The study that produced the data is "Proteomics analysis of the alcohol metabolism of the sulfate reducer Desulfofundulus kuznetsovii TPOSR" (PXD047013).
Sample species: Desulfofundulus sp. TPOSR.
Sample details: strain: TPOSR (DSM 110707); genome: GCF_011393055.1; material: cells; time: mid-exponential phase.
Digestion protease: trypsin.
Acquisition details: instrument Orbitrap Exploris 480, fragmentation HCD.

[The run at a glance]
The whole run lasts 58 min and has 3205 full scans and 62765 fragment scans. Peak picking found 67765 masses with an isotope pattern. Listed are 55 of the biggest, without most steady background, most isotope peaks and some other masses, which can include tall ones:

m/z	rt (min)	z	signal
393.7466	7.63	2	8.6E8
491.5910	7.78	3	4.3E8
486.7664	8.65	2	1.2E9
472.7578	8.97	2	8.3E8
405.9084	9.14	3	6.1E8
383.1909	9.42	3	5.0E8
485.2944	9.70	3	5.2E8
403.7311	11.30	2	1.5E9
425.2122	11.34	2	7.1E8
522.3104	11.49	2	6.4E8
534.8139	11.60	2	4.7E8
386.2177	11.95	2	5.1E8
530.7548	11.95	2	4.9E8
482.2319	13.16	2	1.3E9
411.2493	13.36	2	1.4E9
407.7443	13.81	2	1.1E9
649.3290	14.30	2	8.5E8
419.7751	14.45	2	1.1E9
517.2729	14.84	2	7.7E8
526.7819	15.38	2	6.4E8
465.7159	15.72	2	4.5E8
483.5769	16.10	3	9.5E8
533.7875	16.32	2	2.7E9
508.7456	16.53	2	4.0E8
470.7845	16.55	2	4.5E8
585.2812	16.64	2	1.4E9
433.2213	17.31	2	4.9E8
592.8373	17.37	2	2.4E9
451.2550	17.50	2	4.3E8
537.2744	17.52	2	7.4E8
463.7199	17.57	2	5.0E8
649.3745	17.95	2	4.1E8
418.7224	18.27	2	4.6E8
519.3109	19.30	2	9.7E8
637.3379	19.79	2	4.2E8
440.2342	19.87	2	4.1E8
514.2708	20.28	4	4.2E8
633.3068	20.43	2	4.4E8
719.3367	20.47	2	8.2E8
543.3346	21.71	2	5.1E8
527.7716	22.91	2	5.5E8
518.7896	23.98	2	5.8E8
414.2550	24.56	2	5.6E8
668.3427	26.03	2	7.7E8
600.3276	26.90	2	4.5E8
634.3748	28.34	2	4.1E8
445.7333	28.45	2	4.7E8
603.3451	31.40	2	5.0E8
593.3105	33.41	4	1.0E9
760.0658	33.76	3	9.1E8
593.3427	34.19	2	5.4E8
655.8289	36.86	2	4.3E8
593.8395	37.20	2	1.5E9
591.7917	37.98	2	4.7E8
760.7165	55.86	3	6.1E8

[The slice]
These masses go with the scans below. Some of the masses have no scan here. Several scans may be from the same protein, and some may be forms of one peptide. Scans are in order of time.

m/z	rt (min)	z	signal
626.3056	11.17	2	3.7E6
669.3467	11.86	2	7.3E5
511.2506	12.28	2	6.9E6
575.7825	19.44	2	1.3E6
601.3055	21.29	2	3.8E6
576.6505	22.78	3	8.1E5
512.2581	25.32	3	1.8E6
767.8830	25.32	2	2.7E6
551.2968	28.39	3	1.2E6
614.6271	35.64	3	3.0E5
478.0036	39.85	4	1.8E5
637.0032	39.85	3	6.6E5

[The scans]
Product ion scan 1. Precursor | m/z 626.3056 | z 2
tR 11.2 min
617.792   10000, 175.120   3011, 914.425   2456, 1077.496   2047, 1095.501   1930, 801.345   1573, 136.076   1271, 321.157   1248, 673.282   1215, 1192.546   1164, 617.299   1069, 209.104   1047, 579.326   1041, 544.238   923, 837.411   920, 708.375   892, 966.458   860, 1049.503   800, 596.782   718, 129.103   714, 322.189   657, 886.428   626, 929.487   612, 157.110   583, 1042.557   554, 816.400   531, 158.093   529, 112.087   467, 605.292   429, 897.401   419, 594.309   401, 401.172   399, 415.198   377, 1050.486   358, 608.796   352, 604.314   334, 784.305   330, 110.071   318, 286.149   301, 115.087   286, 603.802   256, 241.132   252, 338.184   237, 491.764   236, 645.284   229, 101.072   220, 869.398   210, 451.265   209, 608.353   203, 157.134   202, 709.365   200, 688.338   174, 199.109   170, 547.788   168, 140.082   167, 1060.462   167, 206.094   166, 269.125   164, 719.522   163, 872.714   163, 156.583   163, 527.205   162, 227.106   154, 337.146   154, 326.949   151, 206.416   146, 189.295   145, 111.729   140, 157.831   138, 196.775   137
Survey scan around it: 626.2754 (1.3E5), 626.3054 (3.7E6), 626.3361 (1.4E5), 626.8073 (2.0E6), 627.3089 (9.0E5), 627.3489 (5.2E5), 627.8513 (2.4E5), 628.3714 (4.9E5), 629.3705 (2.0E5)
What it could be: {"REEEEQLYR": "99%"}
From: Transposase (putative) YhgA-like domain-containing protein (SAMN02745219_01536, A0A1M6FSP8, Desulfofundulus thermosubterraneus)
Labelled peaks:
617.792 p-NH3++
175.120 y1
914.425 b7
1077.496 b8
1095.501 y8
801.345 b6
136.076 immonium Y
321.157 y2-NH3
673.282 b5
617.299 p-H2O++
579.326 y4
544.238 b4
837.411 y6
708.375 y5
966.458 y7
886.428 a7
157.110 y1-H2O
158.093 y1-NH3
112.087 immonium R-NH3
897.401 b7-NH3
401.172 b6++
415.198 b3
784.305 b6-NH3
286.149 b2
338.184 y2
645.284 a5
101.072 immonium Q
451.265 y3
1060.462 b8-NH3
269.125 b2-NH3
527.205 b4-NH3
337.146 b5++

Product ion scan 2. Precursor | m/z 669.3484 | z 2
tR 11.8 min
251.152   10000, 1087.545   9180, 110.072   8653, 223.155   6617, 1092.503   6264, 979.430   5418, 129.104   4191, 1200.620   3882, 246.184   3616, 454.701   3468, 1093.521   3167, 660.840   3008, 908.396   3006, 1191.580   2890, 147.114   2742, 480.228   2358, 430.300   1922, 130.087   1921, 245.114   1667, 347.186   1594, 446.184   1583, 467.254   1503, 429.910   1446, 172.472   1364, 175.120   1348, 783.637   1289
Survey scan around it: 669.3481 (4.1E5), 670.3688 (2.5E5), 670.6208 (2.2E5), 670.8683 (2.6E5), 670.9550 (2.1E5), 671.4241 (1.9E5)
What it could be: {"HLNDQANDALVK": "99%"}
From: Uncharacterized protein (SAMN02745219_03191, A0A1M6LMI8, Desulfofundulus thermosubterraneus)
Labelled peaks:
251.152 b2
1087.545 y10
110.072 immonium H
223.155 a2
1092.503 b10
979.430 b9
129.104 y1-H2O
1200.620 y11
246.184 y2
454.701 b8++
660.840 p-NH3++
908.396 b8
1191.580 b11
147.114 y1
480.228 b4
430.300 y4
130.087 y1-NH3
347.186 b3-H2O
446.184 b8-NH3++

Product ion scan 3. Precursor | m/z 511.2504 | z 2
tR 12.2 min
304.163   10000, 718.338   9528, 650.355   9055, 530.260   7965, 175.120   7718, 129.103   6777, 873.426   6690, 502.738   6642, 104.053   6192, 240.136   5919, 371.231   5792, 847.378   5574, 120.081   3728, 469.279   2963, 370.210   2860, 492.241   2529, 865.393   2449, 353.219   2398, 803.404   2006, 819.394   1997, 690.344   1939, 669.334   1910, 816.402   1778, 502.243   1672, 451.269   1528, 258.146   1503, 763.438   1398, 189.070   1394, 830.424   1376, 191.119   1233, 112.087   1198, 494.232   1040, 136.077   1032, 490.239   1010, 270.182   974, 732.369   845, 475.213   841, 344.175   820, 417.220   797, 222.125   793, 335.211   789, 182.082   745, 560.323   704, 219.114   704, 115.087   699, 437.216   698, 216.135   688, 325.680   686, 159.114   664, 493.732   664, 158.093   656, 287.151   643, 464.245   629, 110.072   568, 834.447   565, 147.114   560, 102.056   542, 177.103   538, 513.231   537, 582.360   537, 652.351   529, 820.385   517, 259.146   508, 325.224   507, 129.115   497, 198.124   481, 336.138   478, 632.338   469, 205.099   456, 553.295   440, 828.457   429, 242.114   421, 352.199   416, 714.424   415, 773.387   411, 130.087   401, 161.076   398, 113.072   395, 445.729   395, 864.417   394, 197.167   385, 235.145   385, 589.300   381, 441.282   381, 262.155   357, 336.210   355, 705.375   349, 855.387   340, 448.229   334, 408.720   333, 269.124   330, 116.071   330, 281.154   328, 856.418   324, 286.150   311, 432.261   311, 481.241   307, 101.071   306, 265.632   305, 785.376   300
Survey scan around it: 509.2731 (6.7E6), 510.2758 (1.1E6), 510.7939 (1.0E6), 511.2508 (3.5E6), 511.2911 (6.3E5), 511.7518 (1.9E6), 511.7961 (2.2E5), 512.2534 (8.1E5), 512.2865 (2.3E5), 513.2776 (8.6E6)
What it could be: {"MGFRPEER": "99%"}
From: Transposase (putative) YhgA-like domain-containing protein (SAMN02745219_01536, A0A1M6FSP8, Desulfofundulus thermosubterraneus)
Labelled peaks:
304.163 y2
718.338 b6
530.260 y4
175.120 y1
873.426 y7-NH3
502.738 p-NH3++
104.053 immonium M
847.378 b7
120.081 immonium F
492.241 b4
690.344 a6
669.334 y5-NH3
816.402 y6-NH3
502.243 p-H2O++
189.070 b2
112.087 immonium R-NH3
475.213 b4-NH3
417.220 y6++
437.216 y7-NH3++
158.093 y1-NH3
464.245 a4
102.056 immonium E
177.103 internal GF-CO
513.231 y4-NH3
129.115 immonium R
336.138 b3
205.099 internal GF
161.076 a2
445.729 y7++
589.300 b5
286.150 y2-H2O
265.632 y4++

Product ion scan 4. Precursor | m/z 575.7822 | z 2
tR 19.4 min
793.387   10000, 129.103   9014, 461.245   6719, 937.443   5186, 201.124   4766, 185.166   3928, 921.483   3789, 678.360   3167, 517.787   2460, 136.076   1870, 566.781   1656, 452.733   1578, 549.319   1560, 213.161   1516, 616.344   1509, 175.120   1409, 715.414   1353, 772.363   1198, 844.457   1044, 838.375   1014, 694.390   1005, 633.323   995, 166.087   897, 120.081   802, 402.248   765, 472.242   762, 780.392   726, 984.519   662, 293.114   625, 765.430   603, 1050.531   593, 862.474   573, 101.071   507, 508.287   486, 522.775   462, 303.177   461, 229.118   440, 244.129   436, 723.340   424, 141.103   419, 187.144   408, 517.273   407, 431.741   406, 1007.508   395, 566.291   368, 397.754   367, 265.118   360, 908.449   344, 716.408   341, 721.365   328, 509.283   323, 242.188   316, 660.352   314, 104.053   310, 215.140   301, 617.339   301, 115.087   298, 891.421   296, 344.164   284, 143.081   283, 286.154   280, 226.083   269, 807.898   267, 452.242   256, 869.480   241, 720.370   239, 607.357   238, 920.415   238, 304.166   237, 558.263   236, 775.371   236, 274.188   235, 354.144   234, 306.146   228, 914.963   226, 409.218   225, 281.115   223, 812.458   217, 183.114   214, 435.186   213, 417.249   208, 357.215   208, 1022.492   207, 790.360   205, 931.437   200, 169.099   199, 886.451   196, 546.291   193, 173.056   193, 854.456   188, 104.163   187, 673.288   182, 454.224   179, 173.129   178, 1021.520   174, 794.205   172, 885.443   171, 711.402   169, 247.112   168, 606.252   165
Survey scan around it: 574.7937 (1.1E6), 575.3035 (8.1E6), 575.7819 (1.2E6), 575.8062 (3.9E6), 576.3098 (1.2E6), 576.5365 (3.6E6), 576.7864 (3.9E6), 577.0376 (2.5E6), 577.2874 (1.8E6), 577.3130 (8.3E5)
What it could be: {"QNQFSELER": "90%"}
From: Uncharacterized protein (SAMN02745219_03191, A0A1M6LMI8, Desulfofundulus thermosubterraneus)
Labelled peaks:
566.781 p-H2O++
175.120 y1
633.323 y5
120.081 immonium F
780.392 y6
101.071 a1
908.449 y7
891.421 y7-NH3
286.154 y2-H2O
226.083 b2-NH3
304.166 y2
354.144 b3-NH3
417.249 y3
1022.492 y8
546.291 y4

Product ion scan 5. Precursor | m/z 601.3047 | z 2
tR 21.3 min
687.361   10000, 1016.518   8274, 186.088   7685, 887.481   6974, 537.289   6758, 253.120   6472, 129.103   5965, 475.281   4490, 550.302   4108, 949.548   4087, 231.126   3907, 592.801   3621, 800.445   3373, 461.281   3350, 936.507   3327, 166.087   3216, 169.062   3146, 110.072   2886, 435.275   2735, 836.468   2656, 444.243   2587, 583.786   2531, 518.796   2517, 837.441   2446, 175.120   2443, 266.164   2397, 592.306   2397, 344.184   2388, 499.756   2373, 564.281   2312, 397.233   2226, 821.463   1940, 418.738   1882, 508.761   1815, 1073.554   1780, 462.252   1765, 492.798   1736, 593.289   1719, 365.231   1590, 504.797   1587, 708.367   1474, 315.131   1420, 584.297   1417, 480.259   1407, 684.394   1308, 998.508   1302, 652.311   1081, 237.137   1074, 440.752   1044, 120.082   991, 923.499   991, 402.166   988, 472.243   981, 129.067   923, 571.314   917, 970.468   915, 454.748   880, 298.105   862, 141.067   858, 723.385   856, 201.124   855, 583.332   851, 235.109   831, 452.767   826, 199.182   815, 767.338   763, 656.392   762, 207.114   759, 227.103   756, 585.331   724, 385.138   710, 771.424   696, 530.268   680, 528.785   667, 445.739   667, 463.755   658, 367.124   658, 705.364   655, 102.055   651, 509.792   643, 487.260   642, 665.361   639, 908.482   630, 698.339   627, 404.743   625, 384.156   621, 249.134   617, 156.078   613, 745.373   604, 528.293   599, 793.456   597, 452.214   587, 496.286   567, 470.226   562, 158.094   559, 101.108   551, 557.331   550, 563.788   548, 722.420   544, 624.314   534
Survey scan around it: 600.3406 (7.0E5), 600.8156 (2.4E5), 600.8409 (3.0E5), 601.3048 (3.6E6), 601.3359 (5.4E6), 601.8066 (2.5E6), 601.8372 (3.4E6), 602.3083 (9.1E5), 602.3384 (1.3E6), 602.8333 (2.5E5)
What it could be: {"GQESLHDFIR": "99%"}
From: Uncharacterized protein (SAMN02745219_03191, A0A1M6LMI8, Desulfofundulus thermosubterraneus)
Labelled peaks:
687.361 y5
1016.518 y8
186.088 b2
887.481 y7
550.302 y4
800.445 y6
169.062 b2-NH3
110.072 immonium H
435.275 y3
444.243 y7++
175.120 y1
592.306 p-H2O++
344.184 y5++
499.756 y8-H2O++
564.281 y9-NH3++
508.761 y8++
315.131 b3
998.508 y8-H2O
652.311 b6
120.082 immonium F
402.166 b4
298.105 b3-NH3
201.124 internal SL
767.338 b7
385.138 b4-NH3
102.055 immonium E
384.156 b4-H2O
158.094 a2
563.788 y9-H2O++
624.314 a6

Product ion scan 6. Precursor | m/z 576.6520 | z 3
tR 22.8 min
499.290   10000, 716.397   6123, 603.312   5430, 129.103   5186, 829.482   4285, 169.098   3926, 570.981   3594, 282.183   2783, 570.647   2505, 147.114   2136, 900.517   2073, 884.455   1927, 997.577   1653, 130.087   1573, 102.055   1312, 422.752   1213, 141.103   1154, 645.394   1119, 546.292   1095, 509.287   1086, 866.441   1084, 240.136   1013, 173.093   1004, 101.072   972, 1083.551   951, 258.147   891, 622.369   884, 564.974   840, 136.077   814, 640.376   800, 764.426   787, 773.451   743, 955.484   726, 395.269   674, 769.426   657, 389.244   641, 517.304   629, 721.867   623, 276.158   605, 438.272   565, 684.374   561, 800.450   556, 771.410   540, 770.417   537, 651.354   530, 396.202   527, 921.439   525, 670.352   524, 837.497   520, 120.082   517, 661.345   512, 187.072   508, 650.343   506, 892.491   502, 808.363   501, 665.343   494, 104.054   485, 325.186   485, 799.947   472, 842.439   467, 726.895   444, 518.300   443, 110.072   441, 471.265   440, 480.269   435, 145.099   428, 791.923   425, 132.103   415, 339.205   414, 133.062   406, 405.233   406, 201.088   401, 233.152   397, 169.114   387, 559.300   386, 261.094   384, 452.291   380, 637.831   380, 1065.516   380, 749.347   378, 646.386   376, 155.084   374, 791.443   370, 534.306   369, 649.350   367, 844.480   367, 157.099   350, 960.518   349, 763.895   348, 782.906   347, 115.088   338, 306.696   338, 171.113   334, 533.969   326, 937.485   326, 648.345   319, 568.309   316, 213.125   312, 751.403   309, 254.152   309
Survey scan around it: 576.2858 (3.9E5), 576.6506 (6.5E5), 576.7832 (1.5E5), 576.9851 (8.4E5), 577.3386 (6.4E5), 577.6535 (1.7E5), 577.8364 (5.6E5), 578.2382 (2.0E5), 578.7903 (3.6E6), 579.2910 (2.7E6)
What it could be: {"EAGRLLEDAQKQLEK": "99%"}
From: ATPase (SAMN02745219_02880, A0A1M6KGH9, Desulfofundulus thermosubterraneus)
Labelled peaks:
499.290 y4-H2O
129.103 y1-H2O
570.981 p-NH3+++
570.647 p-H2O+++
147.114 y1
884.455 b8
130.087 y1-NH3
102.055 a1
422.752 y7++
645.394 y5
509.287 b5-H2O
866.441 b8-H2O
173.093 a2
101.072 immonium Q
1083.551 b10
258.147 y2-H2O
622.369 b6-H2O
640.376 b6
764.426 y13++
773.451 y6
955.484 b9
769.426 b7
389.244 y3
517.304 y4
276.158 y2
800.450 y14++ isotope
396.202 b4-H2O
670.352 b12++
661.345 b12-H2O++
187.072 internal DA
799.947 y14++
726.895 b13++
471.265 y8-H2O++
480.269 y8++
201.088 b2
1065.516 b10-H2O
791.443 y14-NH3++
649.350 y11-NH3++
844.480 y7
782.906 b14-NH3++
937.485 b9-H2O
751.403 b7-H2O

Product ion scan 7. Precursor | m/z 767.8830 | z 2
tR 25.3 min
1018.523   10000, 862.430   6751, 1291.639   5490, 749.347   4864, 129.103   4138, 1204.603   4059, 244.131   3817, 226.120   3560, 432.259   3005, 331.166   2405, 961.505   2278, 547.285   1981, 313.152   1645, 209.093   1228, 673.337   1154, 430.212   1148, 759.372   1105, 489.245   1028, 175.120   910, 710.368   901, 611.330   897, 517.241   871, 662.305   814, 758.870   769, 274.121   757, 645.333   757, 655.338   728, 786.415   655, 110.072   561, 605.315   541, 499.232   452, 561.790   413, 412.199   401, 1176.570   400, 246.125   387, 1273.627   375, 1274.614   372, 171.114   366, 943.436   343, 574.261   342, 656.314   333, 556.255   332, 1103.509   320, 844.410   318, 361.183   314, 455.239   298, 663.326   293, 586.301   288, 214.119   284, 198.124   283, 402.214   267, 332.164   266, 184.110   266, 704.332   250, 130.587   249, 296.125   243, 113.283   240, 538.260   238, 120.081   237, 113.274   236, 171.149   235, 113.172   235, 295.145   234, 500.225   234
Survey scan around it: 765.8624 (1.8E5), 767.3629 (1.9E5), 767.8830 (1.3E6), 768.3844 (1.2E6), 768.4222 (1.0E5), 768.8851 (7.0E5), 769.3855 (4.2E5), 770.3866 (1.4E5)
What it could be: {"DKSWGVISDDGSIR": "99%"}
From: Uncharacterized protein (SAMN02745219_03191, A0A1M6LMI8, Desulfofundulus thermosubterraneus)
Labelled peaks:
1018.523 y10
862.430 y8
1291.639 y12
749.347 y7
1204.603 y11
244.131 b2
226.120 b2-H2O
432.259 y4
331.166 b3
961.505 y9
547.285 y5
313.152 b3-H2O
673.337 b6
430.212 internal SWGV
759.372 p-NH3++
489.245 a4
175.120 y1
710.368 y13++
517.241 b4
662.305 y6
758.870 p-H2O++
274.121 internal SW
786.415 b7
499.232 b4-H2O
246.125 internal SW-CO
1273.627 y12-H2O
1274.614 y12-NH3
574.261 b5
656.314 b6-NH3
556.255 b5-H2O
1103.509 b10
844.410 y8-H2O
402.214 internal KSW
500.225 b4-NH3

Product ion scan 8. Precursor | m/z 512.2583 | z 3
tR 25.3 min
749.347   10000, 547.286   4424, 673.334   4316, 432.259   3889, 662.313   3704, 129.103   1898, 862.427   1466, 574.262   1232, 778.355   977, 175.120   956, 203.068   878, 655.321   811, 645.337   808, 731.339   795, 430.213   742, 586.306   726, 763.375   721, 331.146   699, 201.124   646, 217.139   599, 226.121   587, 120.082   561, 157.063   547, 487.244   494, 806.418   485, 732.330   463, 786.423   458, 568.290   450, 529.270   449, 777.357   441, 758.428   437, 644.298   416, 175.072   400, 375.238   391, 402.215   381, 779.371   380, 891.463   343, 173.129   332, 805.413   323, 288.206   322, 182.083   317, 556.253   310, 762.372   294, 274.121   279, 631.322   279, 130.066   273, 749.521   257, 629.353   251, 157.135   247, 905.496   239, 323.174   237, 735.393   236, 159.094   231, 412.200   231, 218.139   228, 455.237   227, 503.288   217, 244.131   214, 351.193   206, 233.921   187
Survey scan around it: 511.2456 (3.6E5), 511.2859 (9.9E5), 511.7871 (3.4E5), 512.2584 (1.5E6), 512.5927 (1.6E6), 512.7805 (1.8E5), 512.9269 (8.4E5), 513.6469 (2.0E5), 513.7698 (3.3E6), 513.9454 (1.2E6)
Same neutral mass as scan 7, at another charge and at about the same time. Recurring here: that scan's b6, b7, y1, y4, y5, y6, y7 and y8.
What it could be: {"DKSWGVISDDGSIR": "95%"}
From: Uncharacterized protein (SAMN02745219_03191, A0A1M6LMI8, Desulfofundulus thermosubterraneus)
Labelled peaks:
749.347 y7
547.286 y5
673.334 b6
432.259 y4
662.313 y6
862.427 y8
574.262 b5
175.120 y1
203.068 internal SD
655.321 b6-H2O
645.337 a6
731.339 y7-H2O
430.213 internal SWGV
201.124 internal IS
226.121 b2-H2O
786.423 b7
758.428 a7
644.298 y6-H2O
175.072 internal SD-CO
375.238 y3
402.215 internal KSW
173.129 internal IS-CO
288.206 y2
556.253 b5-H2O
274.121 internal SW
159.094 immonium W
244.131 b2

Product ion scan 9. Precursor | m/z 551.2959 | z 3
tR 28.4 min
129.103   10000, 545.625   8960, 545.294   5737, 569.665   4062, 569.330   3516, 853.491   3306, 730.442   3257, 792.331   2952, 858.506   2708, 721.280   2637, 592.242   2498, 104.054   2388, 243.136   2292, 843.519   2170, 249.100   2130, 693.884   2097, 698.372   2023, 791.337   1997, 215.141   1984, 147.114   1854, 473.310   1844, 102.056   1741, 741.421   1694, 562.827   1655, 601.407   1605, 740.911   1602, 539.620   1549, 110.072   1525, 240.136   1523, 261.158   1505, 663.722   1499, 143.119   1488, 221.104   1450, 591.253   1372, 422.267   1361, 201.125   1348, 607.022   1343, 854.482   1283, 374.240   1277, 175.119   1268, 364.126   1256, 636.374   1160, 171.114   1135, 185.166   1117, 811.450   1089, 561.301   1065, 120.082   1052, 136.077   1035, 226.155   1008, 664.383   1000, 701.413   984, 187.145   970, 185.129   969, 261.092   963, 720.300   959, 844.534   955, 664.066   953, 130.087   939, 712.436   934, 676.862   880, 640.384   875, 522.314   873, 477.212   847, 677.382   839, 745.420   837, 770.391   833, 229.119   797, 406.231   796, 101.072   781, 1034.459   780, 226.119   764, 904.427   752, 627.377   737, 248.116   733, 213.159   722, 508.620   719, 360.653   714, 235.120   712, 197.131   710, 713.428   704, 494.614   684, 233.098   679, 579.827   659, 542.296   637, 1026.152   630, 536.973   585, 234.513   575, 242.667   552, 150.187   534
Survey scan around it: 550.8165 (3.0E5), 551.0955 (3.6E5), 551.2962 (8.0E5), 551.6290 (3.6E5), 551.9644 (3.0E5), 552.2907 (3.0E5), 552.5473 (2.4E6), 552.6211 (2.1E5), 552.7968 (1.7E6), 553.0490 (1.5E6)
What it could be: {"QHEVDEALEKVLNK": "99%"}
From: Uncharacterized protein (SAMN02745219_03191, A0A1M6LMI8, Desulfofundulus thermosubterraneus)
Labelled peaks:
129.103 y1-H2O
545.625 p-NH3+++
545.294 p-H2O+++
730.442 y6
792.331 b7-NH3
721.280 b6-NH3
592.242 b5-NH3
243.136 internal LE
843.519 y7
249.100 b2-NH3
693.884 y12++
791.337 b7-H2O
215.141 internal LE-CO
147.114 y1
473.310 y4
102.056 immonium E
601.407 y5
110.072 immonium H
261.158 y2
591.253 b5-H2O
422.267 y7++
201.125 internal EV-CO
374.240 y3
185.166 internal VL-CO
185.129 internal AL
720.300 b6-H2O
130.087 y1-NH3
712.436 y6-H2O
522.314 y9++
477.212 b4-NH3
229.119 internal EV
101.072 a1
1034.459 b9-NH3
904.427 b8-H2O
248.116 b2-H2O
213.159 internal VL
360.653 b6-H2O++
713.428 y6-NH3
579.827 y10++

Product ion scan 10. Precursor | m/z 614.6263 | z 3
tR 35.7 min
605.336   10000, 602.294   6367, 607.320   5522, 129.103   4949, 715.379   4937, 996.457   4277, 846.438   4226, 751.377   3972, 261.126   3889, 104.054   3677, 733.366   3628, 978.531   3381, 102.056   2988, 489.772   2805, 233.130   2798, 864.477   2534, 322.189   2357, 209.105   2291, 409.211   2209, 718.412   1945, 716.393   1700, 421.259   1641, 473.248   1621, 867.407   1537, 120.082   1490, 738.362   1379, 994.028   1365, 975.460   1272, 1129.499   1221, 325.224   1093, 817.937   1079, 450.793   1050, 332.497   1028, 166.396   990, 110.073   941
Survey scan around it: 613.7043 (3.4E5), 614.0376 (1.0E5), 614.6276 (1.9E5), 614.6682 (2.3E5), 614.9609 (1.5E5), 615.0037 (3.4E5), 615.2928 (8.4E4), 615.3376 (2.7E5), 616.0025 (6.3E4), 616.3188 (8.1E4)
What it could be: {"HILNEMEEMIENSPR": "99%"}
From: ATPase (SAMN02745219_02880, A0A1M6KGH9, Desulfofundulus thermosubterraneus)
Labelled peaks:
602.294 y5
607.320 b5
715.379 y6
996.457 b8
104.054 immonium M
102.056 immonium E
473.248 y4
867.407 b7
738.362 b6
975.460 y8
110.073 immonium H

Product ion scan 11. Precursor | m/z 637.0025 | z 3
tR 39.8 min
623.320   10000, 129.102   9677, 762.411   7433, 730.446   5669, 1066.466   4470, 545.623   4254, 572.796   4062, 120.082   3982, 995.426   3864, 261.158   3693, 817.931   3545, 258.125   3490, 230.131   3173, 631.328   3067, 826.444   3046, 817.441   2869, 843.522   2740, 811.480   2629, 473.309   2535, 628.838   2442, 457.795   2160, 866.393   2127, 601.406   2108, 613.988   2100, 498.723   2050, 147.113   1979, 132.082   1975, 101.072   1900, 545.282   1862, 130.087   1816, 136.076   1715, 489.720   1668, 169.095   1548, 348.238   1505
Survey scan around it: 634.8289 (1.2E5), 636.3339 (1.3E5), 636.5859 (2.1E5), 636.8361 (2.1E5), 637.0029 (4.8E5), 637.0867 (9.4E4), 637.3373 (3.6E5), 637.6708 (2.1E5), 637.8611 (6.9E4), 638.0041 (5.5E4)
Relative to scan 9, this peptide measures about 257.12 Da heavier. The peaks in common include that scan's y1, y2, y4, y5, y6 and y7.
What it could be: {"AWQHEVDEALEKVLNK": "99%"}
From: Uncharacterized protein (SAMN02745219_03191, A0A1M6LMI8, Desulfofundulus thermosubterraneus)
Labelled peaks:
129.102 y1-H2O
762.411 y13++
730.446 y6
1066.466 b9
995.426 b8
261.158 y2
817.931 y14-NH3++
258.125 b2
230.131 a2
631.328 p-NH3+++
826.444 y14++
817.441 y14-H2O++
843.522 y7
473.309 y4
457.795 y8++
866.393 b7
601.406 y5
147.113 y1
101.072 immonium Q
130.087 y1-NH3

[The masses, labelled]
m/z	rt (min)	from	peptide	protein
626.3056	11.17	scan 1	REEEEQLYR	Transposase (putative) YhgA-like domain-containing protein (A0A1M6FSP8)
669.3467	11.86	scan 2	HLNDQANDALVK	Uncharacterized protein (A0A1M6LMI8)
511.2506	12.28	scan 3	MGFRPEER	Transposase (putative) YhgA-like domain-containing protein (A0A1M6FSP8)
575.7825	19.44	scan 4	QNQFSELER	Uncharacterized protein (A0A1M6LMI8)
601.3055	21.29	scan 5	GQESLHDFIR	Uncharacterized protein (A0A1M6LMI8)
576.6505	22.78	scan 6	EAGRLLEDAQKQLEK	ATPase (A0A1M6KGH9)
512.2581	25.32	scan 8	DKSWGVISDDGSIR	Uncharacterized protein (A0A1M6LMI8)
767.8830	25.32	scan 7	DKSWGVISDDGSIR	Uncharacterized protein (A0A1M6LMI8)
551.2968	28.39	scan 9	QHEVDEALEKVLNK	Uncharacterized protein (A0A1M6LMI8)
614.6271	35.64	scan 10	HILNEMEEMIENSPR	ATPase (A0A1M6KGH9)
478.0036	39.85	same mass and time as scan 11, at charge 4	AWQHEVDEALEKVLNK	Uncharacterized protein (A0A1M6LMI8)
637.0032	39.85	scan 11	AWQHEVDEALEKVLNK	Uncharacterized protein (A0A1M6LMI8)

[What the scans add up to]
- Scans 1 and 3: 2 peptides of Transposase (putative) YhgA-like domain-containing protein (SAMN02745219_01536, A0A1M6FSP8, Desulfofundulus thermosubterraneus). These scans cover residues 167-174 and 210-218 of its 318 residues.
- Scans 2, 4, 5, 7, 8, 9 and 11: 6 peptides of Uncharacterized protein (SAMN02745219_03191, A0A1M6LMI8, Desulfofundulus thermosubterraneus). These scans cover residues 246-255, 755-763, 847-860, 1014-1025 and 1028-1043 of its 1442 residues.
- Scans 6 and 10: 2 peptides of ATPase (SAMN02745219_02880, A0A1M6KGH9, Desulfofundulus thermosubterraneus). These scans cover residues 5-19 and 68-82 of its 160 residues.